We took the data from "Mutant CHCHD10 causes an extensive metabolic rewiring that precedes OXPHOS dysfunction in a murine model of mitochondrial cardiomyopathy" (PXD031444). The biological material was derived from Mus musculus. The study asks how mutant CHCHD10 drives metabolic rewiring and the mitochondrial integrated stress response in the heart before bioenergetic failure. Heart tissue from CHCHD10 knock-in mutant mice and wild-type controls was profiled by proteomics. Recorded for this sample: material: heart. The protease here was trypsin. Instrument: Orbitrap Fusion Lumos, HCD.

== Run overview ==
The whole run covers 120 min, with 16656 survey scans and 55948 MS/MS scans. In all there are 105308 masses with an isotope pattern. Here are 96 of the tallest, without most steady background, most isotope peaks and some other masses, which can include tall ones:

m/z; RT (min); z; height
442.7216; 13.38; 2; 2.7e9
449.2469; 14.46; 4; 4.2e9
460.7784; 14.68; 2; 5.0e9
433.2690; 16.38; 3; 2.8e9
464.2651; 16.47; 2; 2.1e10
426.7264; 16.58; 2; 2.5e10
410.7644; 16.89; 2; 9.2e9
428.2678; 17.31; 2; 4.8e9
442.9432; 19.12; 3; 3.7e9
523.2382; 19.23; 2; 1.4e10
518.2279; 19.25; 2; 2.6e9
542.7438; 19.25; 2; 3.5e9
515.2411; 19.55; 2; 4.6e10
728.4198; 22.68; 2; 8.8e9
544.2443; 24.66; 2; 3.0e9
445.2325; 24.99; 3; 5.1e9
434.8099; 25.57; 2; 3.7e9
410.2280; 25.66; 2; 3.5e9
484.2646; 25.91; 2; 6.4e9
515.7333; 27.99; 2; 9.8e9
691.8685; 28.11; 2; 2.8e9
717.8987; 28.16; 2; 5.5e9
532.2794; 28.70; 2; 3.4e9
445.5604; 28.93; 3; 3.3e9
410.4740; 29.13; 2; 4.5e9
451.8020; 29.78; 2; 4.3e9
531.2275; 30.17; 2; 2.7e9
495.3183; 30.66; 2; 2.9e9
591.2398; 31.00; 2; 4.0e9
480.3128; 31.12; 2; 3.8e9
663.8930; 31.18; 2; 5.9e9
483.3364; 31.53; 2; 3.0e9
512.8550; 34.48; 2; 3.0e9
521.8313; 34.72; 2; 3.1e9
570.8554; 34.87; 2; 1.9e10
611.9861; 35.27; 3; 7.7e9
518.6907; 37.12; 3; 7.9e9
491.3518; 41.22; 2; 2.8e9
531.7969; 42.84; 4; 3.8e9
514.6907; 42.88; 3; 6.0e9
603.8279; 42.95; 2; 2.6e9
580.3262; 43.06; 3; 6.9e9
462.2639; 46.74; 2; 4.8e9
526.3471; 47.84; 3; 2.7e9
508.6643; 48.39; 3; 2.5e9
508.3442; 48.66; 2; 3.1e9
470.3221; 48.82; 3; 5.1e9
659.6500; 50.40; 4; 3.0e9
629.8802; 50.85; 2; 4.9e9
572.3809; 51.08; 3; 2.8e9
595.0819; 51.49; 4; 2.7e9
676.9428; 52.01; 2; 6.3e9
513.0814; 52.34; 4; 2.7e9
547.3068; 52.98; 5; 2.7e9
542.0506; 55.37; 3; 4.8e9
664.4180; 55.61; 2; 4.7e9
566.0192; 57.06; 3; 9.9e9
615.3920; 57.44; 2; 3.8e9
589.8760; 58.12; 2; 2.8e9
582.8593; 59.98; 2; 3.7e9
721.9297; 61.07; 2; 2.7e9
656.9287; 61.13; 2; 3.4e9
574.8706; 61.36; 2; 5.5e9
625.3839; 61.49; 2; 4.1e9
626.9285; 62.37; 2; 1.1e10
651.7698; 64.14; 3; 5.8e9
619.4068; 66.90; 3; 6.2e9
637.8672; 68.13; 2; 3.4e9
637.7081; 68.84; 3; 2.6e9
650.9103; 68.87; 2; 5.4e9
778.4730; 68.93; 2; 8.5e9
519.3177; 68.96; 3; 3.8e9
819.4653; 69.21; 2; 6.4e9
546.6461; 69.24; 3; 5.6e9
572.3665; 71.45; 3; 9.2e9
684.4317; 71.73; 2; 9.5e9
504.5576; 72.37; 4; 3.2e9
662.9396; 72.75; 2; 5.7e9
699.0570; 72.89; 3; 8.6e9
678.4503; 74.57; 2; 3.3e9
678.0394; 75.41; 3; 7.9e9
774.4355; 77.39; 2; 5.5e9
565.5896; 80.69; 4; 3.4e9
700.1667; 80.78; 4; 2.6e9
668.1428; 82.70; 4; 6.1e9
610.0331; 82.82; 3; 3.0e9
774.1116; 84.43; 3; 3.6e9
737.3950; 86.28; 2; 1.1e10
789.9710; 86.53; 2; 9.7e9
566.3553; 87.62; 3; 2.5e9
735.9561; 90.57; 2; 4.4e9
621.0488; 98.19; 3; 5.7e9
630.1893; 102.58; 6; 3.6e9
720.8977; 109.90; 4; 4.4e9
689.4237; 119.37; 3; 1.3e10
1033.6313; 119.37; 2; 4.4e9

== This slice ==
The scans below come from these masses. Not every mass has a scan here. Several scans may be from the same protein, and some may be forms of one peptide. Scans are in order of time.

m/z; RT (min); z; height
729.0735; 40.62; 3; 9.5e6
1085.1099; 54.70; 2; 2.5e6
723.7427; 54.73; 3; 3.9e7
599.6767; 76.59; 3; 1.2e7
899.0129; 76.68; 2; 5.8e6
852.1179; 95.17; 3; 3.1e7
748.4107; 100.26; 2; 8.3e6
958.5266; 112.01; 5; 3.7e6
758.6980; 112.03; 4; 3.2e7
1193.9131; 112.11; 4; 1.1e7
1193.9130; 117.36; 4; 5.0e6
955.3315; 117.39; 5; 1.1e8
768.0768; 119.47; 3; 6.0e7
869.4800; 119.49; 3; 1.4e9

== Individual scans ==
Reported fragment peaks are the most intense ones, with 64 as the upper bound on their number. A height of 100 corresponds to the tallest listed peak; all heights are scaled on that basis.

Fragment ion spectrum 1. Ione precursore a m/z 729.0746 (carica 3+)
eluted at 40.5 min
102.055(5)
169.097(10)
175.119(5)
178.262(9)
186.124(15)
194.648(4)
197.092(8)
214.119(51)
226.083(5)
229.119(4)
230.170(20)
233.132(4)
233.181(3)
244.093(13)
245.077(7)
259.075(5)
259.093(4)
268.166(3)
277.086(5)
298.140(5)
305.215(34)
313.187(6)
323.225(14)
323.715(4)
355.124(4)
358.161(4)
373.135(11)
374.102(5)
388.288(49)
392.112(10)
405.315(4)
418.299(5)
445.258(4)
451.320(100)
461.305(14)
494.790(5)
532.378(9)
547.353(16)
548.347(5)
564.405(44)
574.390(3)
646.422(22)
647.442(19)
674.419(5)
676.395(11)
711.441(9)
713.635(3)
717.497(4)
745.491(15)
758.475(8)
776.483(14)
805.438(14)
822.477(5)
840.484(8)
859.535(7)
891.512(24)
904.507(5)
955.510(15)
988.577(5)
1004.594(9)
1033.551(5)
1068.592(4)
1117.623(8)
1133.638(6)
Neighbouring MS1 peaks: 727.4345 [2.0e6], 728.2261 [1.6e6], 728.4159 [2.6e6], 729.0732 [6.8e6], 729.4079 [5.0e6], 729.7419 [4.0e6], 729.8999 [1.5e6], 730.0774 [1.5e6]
Proposed sequence: VNVK[+304.2071]NEEIDEM[+15.9949]IK[+304.2071]
Est. probability: 0.99
Alternatives: -
From: Myosin regulatory light chain 2, ventricular/cardiac muscle isoform (Myl2, P51667)
Peaks accounted for: 102.055 is Imm-E; 186.124 is a2; 197.092 is b2-NH3; 214.119 is b2; 226.083 is int(NE-H2O); 229.119 is int(ID); 244.093 is int(NE); 245.077 is int(DE); 259.075 is int(EM[+15.9949]-H2O); 259.093 is int(EE); 277.086 is int(EM[+15.9949]); 305.215 is tag ion; 313.187 is b3; 355.124 is int(NEE-H2O); 358.161 is int(EID); 373.135 is int(NEE); 374.102 is int(DEM[+15.9949]-H2O); 392.112 is int(DEM[+15.9949]); 451.320 is y1; 494.790 is b6++; 532.378 is int(VK[+304.2071]); 547.353 is int(K[+304.2071]N); 564.405 is y2; 646.422 is int(NVK[+304.2071]); 647.442 is y3-CH4SO; 676.395 is int(K[+304.2071]NE); 711.441 is y3; 717.497 is a4; 745.491 is b4; 776.483 is y4-CH4SO; 805.438 is int(K[+304.2071]NEE); 822.477 is y4-H2O; 840.484 is y4; 859.535 is b5; 891.512 is y5-CH4SO; 955.510 is y5; 988.577 is b6; 1004.594 is y6-CH4SO; 1068.592 is y6; 1117.623 is b7; 1133.638 is y7-CH4SO

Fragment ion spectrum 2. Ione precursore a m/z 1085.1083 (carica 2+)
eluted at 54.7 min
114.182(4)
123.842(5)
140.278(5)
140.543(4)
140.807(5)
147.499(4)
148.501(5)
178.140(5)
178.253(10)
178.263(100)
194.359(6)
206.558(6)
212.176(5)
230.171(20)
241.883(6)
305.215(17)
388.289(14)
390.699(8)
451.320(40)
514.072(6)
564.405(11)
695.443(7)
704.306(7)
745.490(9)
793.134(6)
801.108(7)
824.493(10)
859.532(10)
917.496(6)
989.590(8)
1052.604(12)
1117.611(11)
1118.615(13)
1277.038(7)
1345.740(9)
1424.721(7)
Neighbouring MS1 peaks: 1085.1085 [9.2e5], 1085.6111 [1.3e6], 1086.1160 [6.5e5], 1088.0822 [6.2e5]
Relative to scan 1, this peptide measures about 16.00 Da lighter. The peaks in common include scan 1's b4, b5, b7, y1 and y2. Moved by the same mass: scan 1's y3 to 695.443, y4 to 824.493, y6 to 1052.604.
Proposed sequence: VNVK[+304.2071]NEEIDEMIK[+304.2071]
Est. probability: 0.99
Alternatives: -
From: Myosin regulatory light chain 2, ventricular/cardiac muscle isoform (Myl2, P51667)
Peaks accounted for: 305.215 is tag ion; 451.320 is y1; 564.405 is y2; 695.443 is y3; 745.490 is b4; 824.493 is y4; 859.532 is b5; 1052.604 is y6; 1117.611 is b7; 1118.615 is b7 iso1; 1345.740 is b9; 1424.721 is y9

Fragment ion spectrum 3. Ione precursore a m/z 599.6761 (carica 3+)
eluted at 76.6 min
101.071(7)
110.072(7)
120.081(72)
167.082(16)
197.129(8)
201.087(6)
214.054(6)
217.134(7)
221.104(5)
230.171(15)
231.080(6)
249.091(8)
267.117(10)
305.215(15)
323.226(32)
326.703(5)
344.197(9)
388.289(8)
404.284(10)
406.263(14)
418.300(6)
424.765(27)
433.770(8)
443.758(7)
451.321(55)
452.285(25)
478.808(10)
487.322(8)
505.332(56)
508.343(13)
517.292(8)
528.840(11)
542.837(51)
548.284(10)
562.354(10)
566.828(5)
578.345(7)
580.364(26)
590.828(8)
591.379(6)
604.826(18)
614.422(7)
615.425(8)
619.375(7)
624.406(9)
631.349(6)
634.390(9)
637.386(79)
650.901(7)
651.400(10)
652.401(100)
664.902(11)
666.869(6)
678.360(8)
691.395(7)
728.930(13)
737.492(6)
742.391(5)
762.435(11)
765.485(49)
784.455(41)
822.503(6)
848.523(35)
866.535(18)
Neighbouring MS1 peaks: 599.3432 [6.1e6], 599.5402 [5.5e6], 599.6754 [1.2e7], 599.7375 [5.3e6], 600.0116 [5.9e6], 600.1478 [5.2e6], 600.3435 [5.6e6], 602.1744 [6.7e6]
Proposed sequence: [+304.2071]-TVFLTM[+15.9949]FGEK[+304.2071]
Est. probability: 0.99
Alternatives: -
From: Myosin regulatory light chain 2, ventricular/cardiac muscle isoform (Myl2, P51667) (or a close relative)
Peaks accounted for: 120.081 is Imm-F; 231.080 is int(TM[+15.9949]-H2O); 249.091 is int(TM[+15.9949]); 305.215 is tag ion; 406.263 is b1; 451.321 is y1; 487.322 is b2-H2O; 505.332 is b2; 562.354 is y2-H2O; 578.345 is precursor-CH4SO+++; 580.364 is y2; 619.375 is y3-H2O; 624.406 is a3; 634.390 is b3-H2O; 637.386 is y3; 652.401 is b3; 737.492 is a4; 765.485 is b4; 784.455 is y4; 848.523 is b5-H2O; 866.535 is b5

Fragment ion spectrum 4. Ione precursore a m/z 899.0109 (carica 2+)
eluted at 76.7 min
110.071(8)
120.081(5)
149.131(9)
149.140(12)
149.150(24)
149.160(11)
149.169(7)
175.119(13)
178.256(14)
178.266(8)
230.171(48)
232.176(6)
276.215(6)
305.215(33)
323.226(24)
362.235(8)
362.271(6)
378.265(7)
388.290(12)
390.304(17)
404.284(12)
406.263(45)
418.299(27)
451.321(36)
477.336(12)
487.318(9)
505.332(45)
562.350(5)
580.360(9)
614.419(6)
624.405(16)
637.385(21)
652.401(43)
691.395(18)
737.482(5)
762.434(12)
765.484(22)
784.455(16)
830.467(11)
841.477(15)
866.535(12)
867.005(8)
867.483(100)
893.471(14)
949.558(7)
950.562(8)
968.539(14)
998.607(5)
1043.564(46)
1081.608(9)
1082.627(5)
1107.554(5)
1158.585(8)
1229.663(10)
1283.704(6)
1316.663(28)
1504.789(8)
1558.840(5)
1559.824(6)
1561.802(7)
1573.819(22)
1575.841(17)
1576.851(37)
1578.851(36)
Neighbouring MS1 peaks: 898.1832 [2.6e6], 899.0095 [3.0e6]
The same neutral mass as scan 3, in a different charge state and at about the same time. Recurring here: that scan's b2, b3, b4, b5, y1, y2, y3 and y4.
Proposed sequence: [+304.2071]-TVFLTM[+15.9949]FGEK[+304.2071]
Est. probability: 0.99
Alternatives: -
From: Myosin regulatory light chain 2, ventricular/cardiac muscle isoform (Myl2, P51667) (or a close relative)
Peaks accounted for: 120.081 is Imm-F; 305.215 is tag ion; 378.265 is a1; 406.263 is b1; 451.321 is y1; 477.336 is a2; 487.318 is b2-H2O; 505.332 is b2; 562.350 is y2-H2O; 580.360 is y2; 624.405 is a3; 637.385 is y3; 652.401 is b3; 765.484 is b4; 784.455 is y4; 866.535 is b5; 968.539 is y6-CH4SO

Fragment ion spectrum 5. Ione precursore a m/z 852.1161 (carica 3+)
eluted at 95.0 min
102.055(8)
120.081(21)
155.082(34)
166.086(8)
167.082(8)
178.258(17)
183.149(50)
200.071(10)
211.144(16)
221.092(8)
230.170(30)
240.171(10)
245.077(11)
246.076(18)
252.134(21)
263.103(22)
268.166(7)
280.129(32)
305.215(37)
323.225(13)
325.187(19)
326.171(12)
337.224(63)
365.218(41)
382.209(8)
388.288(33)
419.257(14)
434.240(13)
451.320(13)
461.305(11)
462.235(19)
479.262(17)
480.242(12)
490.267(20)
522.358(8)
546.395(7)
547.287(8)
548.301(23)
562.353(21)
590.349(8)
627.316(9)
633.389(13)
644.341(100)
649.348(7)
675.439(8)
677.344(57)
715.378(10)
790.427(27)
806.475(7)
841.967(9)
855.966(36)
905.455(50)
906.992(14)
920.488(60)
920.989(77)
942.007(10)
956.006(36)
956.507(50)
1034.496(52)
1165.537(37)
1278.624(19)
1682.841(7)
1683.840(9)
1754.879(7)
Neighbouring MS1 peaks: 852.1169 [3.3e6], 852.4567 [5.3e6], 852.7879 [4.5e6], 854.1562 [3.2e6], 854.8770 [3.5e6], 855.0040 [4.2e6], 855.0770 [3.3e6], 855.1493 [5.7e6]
Proposed sequence: [+304.2071]-NEEIDEMIK[+304.2071]EAPGPINF
Est. probability: 0.99
Alternatives: -
From: Myosin regulatory light chain 2, ventricular/cardiac muscle isoform (Myl2, P51667)
Peaks accounted for: 102.055 is Imm-E; 120.081 is Imm-F; 155.082 is int(PG); 166.086 is y1; 183.149 is int(PI-CO); 211.144 is int(PI); 245.077 is int(DE); 252.134 is int(PGP); 263.103 is y2-NH3; 268.166 is int(GPI); 280.129 is y2; 305.215 is tag ion; 325.187 is int(PIN); 365.218 is int(PGPI); 382.209 is int(GPIN); 419.257 is b1; 479.262 is int(PGPIN); 490.267 is y4; 546.395 is int(IK[+304.2071]); 547.287 is y5; 548.301 is b2; 562.353 is int(K[+304.2071]E); 627.316 is y6-NH3; 633.389 is int(K[+304.2071]EA); 644.341 is y6; 649.348 is a3; 675.439 is int(IK[+304.2071]E); 677.344 is b3; 715.378 is y7; 790.427 is b4; 806.475 is int(EMIK[+304.2071]); 855.966 is b9++; 905.455 is b5; 920.488 is b10++; 920.989 is b10++ iso1; 956.006 is b11++; 956.507 is b11++ iso1; 1034.496 is b6; 1165.537 is b7; 1278.624 is b8

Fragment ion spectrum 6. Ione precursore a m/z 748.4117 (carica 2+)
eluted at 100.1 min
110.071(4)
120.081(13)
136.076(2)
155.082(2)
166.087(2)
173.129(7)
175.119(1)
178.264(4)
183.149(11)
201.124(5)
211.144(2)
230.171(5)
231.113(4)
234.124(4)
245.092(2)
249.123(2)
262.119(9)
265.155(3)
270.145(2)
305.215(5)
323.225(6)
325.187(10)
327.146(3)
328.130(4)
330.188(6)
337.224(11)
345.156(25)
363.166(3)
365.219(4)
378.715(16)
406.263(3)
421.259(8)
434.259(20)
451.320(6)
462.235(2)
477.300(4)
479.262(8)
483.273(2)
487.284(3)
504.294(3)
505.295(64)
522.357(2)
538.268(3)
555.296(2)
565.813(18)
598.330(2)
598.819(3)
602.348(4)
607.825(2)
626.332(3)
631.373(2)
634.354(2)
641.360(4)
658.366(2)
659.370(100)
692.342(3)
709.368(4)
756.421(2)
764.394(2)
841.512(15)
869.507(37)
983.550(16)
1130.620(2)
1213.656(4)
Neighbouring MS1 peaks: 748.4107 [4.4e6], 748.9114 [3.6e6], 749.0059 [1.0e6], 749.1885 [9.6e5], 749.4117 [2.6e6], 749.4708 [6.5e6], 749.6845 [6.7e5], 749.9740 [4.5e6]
Proposed sequence: [+304.2071]-EAPGPINFTVF
Est. probability: 0.99
Alternatives: -
From: Myosin regulatory light chain 2, ventricular/cardiac muscle isoform (Myl2, P51667) (or a close relative)
Peaks accounted for: 120.081 is Imm-F; 155.082 is int(PG); 166.087 is y1; 173.129 is int(TV-CO); 183.149 is int(PI-CO); 201.124 is int(TV); 211.144 is int(PI); 231.113 is int(FT-H2O); 234.124 is int(NF-CO); 249.123 is int(FT); 262.119 is int(NF); 265.155 is y2; 305.215 is tag ion; 325.187 is int(PIN); 345.156 is int(NFT-H2O); 363.166 is int(NFT); 365.219 is int(PGPI); 406.263 is a1; 434.259 is b1; 462.235 is int(NFTV); 477.300 is a2; 479.262 is int(PGPIN); 487.284 is b2-H2O; 505.295 is b2; 602.348 is b3; 626.332 is int(PGPINF); 631.373 is a4; 641.360 is b4-H2O; 659.370 is b4; 756.421 is b5; 841.512 is a6; 869.507 is b6; 983.550 is b7; 1130.620 is b8; 1213.656 is b9-H2O

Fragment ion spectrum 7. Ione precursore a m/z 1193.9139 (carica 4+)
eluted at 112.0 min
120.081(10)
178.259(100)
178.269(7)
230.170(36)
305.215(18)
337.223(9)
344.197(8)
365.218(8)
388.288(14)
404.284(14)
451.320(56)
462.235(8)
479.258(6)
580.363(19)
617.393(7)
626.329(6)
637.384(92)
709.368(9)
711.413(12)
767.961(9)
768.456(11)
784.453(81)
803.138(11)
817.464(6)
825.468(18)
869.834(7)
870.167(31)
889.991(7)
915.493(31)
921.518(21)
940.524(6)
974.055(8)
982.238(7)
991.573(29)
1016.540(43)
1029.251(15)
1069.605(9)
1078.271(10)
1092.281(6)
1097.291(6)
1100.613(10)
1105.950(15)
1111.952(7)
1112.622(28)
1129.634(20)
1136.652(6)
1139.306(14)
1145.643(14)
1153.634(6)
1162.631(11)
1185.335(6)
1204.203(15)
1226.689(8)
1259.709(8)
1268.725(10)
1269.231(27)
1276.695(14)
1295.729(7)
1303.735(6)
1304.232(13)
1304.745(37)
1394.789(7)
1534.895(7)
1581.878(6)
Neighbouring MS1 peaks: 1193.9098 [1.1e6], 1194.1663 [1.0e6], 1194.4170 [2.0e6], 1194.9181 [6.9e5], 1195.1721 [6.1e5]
Against scan 4, the neutral mass is about 2975.62 Da heavier. Shared peaks include that scan's y1, y2, y3 and y4.
Proposed sequence: [+304.2071]-VNVK[+304.2071]NEEIDEM[+15.9949]IK[+304.2071]EAPGPINFTVFLTMFGEK[+304.2071]
Est. probability: 0.90
Alternatives: -
From: Myosin regulatory light chain 2, ventricular/cardiac muscle isoform (Myl2, P51667)
Peaks accounted for: 120.081 is Imm-F; 305.215 is tag ion; 365.218 is int(PGPI); 404.284 is b1; 451.320 is y1; 462.235 is int(NFTV); 479.258 is int(PGPIN); 580.363 is y2; 617.393 is b3; 626.329 is int(PGPINF); 637.384 is y3; 711.413 is b7++; 767.961 is b8++; 784.453 is y4; 825.468 is b9++; 889.991 is b10++; 915.493 is y5; 1016.540 is y6; 1129.634 is y7; 1276.695 is y8; 1534.895 is b8

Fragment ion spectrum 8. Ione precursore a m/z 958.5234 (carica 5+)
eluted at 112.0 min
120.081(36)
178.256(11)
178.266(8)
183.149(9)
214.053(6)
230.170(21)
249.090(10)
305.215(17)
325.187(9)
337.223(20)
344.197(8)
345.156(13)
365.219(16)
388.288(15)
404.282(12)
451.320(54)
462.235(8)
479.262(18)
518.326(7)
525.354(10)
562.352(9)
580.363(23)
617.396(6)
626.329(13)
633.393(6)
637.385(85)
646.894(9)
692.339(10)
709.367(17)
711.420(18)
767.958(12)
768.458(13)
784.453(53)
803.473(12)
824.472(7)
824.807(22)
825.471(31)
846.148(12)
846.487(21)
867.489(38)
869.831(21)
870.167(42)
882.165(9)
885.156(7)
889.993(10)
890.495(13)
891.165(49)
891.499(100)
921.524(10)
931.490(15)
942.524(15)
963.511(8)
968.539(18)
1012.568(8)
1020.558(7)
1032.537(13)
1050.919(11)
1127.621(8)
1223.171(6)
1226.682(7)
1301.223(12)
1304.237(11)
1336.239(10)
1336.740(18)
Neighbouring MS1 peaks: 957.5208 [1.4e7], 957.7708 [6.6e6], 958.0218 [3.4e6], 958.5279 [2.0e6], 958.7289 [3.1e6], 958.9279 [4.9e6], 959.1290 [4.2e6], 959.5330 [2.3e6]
Relative to scan 7, the neutral mass is about 15.95 Da heavier. Shared peaks include that scan's b7++, b8++, b9++, b10++, y1, y2, y3 and y4.
Proposed sequence: [+304.2071]-VNVK[+304.2071]NEEIDEM[+15.9949]IK[+304.2071]EAPGPINFTVFLTM[+15.9949]FGEK[+304.2071]
Est. probability: 0.99
Alternatives: -
From: Myosin regulatory light chain 2, ventricular/cardiac muscle isoform (Myl2, P51667)
Peaks accounted for: 120.081 is Imm-F; 249.090 is int(TM[+15.9949]); 305.215 is tag ion; 325.187 is int(PIN); 365.219 is int(PGPI); 404.282 is b1; 451.320 is y1; 462.235 is int(NFTV); 479.262 is int(PGPIN); 518.326 is b2; 525.354 is b4++; 562.352 is y2-H2O; 580.363 is y2; 617.396 is b3; 626.329 is int(PGPINF); 633.393 is int(K[+304.2071]EA); 637.385 is y3; 646.894 is b6++; 711.420 is b7++; 767.958 is b8++; 768.458 is b8++ iso1; 784.453 is y4; 824.472 is b13+++; 825.471 is b9++; 867.489 is b14+++; 889.993 is b10++; 890.495 is b10++ iso1; 891.165 is b15+++; 891.499 is b15+++ iso1; 931.490 is y5; 942.524 is b17+++; 963.511 is b11++; 968.539 is y6-CH4SO; 1012.568 is b19+++; 1032.537 is y6; 1336.239 is b15++; 1336.740 is b15++ iso1

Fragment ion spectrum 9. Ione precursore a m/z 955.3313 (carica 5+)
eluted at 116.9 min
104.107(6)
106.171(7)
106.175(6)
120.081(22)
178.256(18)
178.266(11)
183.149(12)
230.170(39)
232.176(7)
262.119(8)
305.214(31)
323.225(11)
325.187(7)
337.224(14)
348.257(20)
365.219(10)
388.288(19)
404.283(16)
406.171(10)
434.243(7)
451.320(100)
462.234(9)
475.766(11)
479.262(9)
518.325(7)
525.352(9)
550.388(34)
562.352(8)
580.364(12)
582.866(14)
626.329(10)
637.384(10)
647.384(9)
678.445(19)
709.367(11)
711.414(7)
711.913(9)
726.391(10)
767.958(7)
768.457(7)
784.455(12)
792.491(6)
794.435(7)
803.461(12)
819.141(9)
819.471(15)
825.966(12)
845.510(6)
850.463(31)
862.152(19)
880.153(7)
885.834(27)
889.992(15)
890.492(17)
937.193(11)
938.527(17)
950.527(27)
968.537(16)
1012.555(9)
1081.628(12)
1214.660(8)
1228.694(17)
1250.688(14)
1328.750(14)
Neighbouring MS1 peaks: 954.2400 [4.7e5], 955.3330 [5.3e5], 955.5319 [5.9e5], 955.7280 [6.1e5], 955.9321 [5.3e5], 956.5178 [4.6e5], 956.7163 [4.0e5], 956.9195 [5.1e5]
Same neutral mass as scan 7, at another charge, but 5 min later. A modification may sit on another residue here, which would move the fragments between the two sites. The peaks in common include that scan's b1, b7++, b8++, b10++, y1, y2, y3 and y4.
Proposed sequence: [+304.2071]-VNVK[+304.2071]NEEIDEMIK[+304.2071]EAPGPINFTVFLTM[+15.9949]FGEK[+304.2071]
Est. probability: 0.60
Alternatives: [+304.2071]-VNVK[+304.2071]NEEIDEM[+15.9949]IK[+304.2071]EAPGPINFTVFLTMFGEK[+304.2071] [0.25]
Localization is not certain.
From: Myosin regulatory light chain 2, ventricular/cardiac muscle isoform (Myl2, P51667)
Peaks accounted for, assuming the first: 120.081 is Imm-F; 305.214 is tag ion; 325.187 is int(PIN); 365.219 is int(PGPI); 404.283 is b1; 451.320 is y1; 462.234 is int(NFTV); 479.262 is int(PGPIN); 518.325 is b2; 525.352 is b4++; 562.352 is y2-H2O; 580.364 is y2; 626.329 is int(PGPINF); 637.384 is y3; 711.414 is b7++; 711.913 is b7++ iso1; 767.958 is b8++; 768.457 is b8++ iso1; 784.455 is y4; 819.141 is b13+++; 819.471 is b13+++ iso1; 862.152 is b14+++; 885.834 is b15+++; 889.992 is b10++; 890.492 is b10++ iso1; 937.193 is b17+++; 968.537 is y6-CH4SO; 1081.628 is y7-CH4SO; 1228.694 is y8-CH4SO

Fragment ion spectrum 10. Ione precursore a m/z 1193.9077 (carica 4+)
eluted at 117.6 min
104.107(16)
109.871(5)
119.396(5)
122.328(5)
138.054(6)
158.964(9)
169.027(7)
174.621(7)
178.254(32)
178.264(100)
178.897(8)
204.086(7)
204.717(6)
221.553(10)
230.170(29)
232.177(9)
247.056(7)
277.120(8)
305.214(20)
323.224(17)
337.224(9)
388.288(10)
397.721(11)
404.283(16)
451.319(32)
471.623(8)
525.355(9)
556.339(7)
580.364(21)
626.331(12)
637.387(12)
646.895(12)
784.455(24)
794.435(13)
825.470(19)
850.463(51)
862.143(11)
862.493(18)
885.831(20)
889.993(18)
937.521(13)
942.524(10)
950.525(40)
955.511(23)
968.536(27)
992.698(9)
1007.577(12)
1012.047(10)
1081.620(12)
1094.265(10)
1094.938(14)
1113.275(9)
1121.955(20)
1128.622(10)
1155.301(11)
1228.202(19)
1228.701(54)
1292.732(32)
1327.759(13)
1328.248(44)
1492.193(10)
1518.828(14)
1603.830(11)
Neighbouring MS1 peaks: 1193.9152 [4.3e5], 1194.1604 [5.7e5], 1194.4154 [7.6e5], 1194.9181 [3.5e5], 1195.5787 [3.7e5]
Same precursor as scan 7, but 6 min later. A modification may sit on another residue here, which would move the fragments between the two sites. Shared peaks include scan 7's b1, b9++, b10++, y1, y2, y3 and y4.
Proposed sequence: [+304.2071]-VNVK[+304.2071]NEEIDEMIK[+304.2071]EAPGPINFTVFLTM[+15.9949]FGEK[+304.2071]
Est. probability: 0.98
Alternatives: -
From: Myosin regulatory light chain 2, ventricular/cardiac muscle isoform (Myl2, P51667)
Peaks accounted for: 305.214 is tag ion; 404.283 is b1; 451.319 is y1; 525.355 is b4++; 580.364 is y2; 626.331 is int(PGPINF); 637.387 is y3; 646.895 is b6++; 784.455 is y4; 825.470 is b9++; 862.143 is b14+++; 885.831 is b15+++; 889.993 is b10++; 955.511 is b11++; 968.536 is y6-CH4SO; 1012.047 is b12++; 1081.620 is y7-CH4SO; 1094.265 is b21+++; 1228.202 is b13++; 1228.701 is b13++ iso1; 1292.732 is b14++; 1327.759 is y9-CH4SO; 1328.248 is b15++

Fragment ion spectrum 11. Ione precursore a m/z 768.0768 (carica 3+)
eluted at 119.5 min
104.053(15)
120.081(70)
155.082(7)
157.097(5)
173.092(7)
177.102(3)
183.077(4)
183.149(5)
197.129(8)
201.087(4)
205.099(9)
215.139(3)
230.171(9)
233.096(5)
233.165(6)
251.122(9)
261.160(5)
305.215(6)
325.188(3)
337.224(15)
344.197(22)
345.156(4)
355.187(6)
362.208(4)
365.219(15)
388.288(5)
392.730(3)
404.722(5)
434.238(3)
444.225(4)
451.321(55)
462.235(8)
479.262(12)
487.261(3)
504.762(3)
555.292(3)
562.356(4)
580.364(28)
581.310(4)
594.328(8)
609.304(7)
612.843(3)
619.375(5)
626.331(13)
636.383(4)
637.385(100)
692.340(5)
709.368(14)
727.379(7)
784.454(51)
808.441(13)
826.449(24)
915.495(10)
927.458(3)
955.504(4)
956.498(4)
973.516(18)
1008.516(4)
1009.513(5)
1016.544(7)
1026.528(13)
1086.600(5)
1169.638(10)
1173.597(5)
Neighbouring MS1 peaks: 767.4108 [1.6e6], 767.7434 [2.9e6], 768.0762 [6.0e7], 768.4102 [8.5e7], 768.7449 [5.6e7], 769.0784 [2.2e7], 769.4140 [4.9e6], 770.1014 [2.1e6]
Against scan 4, this peptide measures about 505.20 Da heavier. Recurring here: scan 4's y1, y2, y3 and y4.
Proposed sequence: EAPGPINFTVFLTMFGEK[+304.2071]
Est. probability: 0.99
Alternatives: -
From: Myosin regulatory light chain 2, ventricular/cardiac muscle isoform (Myl2, P51667) (or a close relative)
Peaks accounted for: 104.053 is Imm-M; 120.081 is Imm-F; 155.082 is int(PG); 173.092 is a2; 177.102 is int(FG-CO); 183.077 is b2-H2O; 197.129 is int(LT-H2O); 201.087 is b2; 205.099 is int(FG); 215.139 is int(LT); 233.096 is int(TM); 233.165 is int(FL-CO); 261.160 is int(FL); 305.215 is tag ion; 325.188 is int(PIN); 344.197 is int(FLT-H2O); 362.208 is int(FLT); 365.219 is int(PGPI); 392.730 is y4++; 451.321 is y1; 462.235 is int(NFTV); 479.262 is int(PGPIN); 562.356 is y2-H2O; 580.364 is y2; 619.375 is y3-H2O; 626.331 is int(PGPINF); 637.385 is y3; 784.454 is y4; 915.495 is y5; 927.458 is b9; 1008.516 is b10-H2O; 1009.513 is b10-H2O iso1; 1016.544 is y6; 1026.528 is b10; 1173.597 is b11

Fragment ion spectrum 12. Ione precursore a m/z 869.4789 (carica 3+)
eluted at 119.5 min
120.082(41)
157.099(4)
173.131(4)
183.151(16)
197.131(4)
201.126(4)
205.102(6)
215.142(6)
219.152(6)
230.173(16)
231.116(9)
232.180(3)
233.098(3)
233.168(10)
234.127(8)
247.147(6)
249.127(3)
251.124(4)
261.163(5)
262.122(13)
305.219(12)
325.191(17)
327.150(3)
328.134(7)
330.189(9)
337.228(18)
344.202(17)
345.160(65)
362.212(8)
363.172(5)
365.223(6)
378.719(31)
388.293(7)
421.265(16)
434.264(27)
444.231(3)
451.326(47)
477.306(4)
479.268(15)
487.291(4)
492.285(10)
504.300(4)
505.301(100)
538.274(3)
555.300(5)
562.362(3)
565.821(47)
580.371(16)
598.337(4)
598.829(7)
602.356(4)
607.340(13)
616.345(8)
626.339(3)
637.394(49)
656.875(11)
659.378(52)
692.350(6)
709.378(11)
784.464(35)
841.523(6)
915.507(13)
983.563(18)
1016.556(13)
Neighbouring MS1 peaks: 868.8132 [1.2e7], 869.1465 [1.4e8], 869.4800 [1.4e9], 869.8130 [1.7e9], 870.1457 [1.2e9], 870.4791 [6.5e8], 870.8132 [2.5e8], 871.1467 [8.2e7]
Against scan 11, the neutral mass is about 304.21 Da heavier. Recurring here: scan 11's y1, y2, y3, y4, y5 and y6. Shifted by that mass: scan 11's b2 to 505.301.
Proposed sequence: [+304.2071]-EAPGPINFTVFLTMFGEK[+304.2071]
Est. probability: 0.99
Alternatives: -
From: Myosin regulatory light chain 2, ventricular/cardiac muscle isoform (Myl2, P51667) (or a close relative)
Peaks accounted for: 120.082 is Imm-F; 173.131 is int(TV-CO); 197.131 is int(LT-H2O); 201.126 is int(TV); 205.102 is int(FG); 215.142 is int(LT); 219.152 is int(VF-CO); 231.116 is int(FT-H2O); 233.098 is int(TM); 233.168 is int(FL-CO); 234.127 is int(NF-CO); 247.147 is int(VF); 249.127 is int(FT); 261.163 is int(FL); 262.122 is int(NF); 305.219 is tag ion; 325.191 is int(PIN); 344.202 is int(FLT-H2O); 345.160 is int(NFT-H2O); 362.212 is int(FLT); 363.172 is int(NFT); 365.223 is int(PGPI); 434.264 is b1; 451.326 is y1; 477.306 is a2; 479.268 is int(PGPIN); 487.291 is b2-H2O; 505.301 is b2; 562.362 is y2-H2O; 580.371 is y2; 602.356 is b3; 626.339 is int(PGPINF); 637.394 is y3; 659.378 is b4; 784.464 is y4; 915.507 is y5; 983.563 is b7; 1016.556 is y6

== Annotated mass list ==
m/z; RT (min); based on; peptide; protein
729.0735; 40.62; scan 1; VNVK[+304.2071]NEEIDEM[+15.9949]IK[+304.2071]; Myl2
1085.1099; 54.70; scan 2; VNVK[+304.2071]NEEIDEMIK[+304.2071]; Myl2
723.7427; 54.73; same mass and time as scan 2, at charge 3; VNVK[+304.2071]NEEIDEMIK[+304.2071]; Myl2
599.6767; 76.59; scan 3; [+304.2071]-TVFLTM[+15.9949]FGEK[+304.2071]; Myl2 (or a close relative)
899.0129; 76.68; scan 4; [+304.2071]-TVFLTM[+15.9949]FGEK[+304.2071]; Myl2 (or a close relative)
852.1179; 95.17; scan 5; [+304.2071]-NEEIDEMIK[+304.2071]EAPGPINF; Myl2
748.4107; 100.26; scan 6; [+304.2071]-EAPGPINFTVF; Myl2 (or a close relative)
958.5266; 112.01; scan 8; [+304.2071]-VNVK[+304.2071]NEEIDEM[+15.9949]IK[+304.2071]EAPGPINFTVFLTM[+15.9949]FGEK[+304.2071]; Myl2
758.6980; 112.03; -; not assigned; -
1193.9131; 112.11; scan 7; [+304.2071]-VNVK[+304.2071]NEEIDEM[+15.9949]IK[+304.2071]EAPGPINFTVFLTMFGEK[+304.2071]; Myl2
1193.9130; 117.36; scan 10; [+304.2071]-VNVK[+304.2071]NEEIDEMIK[+304.2071]EAPGPINFTVFLTM[+15.9949]FGEK[+304.2071]; Myl2
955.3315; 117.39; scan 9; [+304.2071]-VNVK[+304.2071]NEEIDEMIK[+304.2071]EAPGPINFTVFLTM[+15.9949]FGEK[+304.2071] (site uncertain); Myl2
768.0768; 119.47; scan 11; EAPGPINFTVFLTMFGEK[+304.2071]; Myl2 (or a close relative)
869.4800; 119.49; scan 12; [+304.2071]-EAPGPINFTVFLTMFGEK[+304.2071]; Myl2 (or a close relative)

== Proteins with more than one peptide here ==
- Scans 1, 2, 3, 4, 5, 6, 7, 8, 9, 10, 11 and 12: 6 peptides of Myosin regulatory light chain 2, ventricular/cardiac muscle isoform (Myl2, P51667). These scans cover residues 59-89 of its 166 residues. 3 of the peptides could also come from a close relative.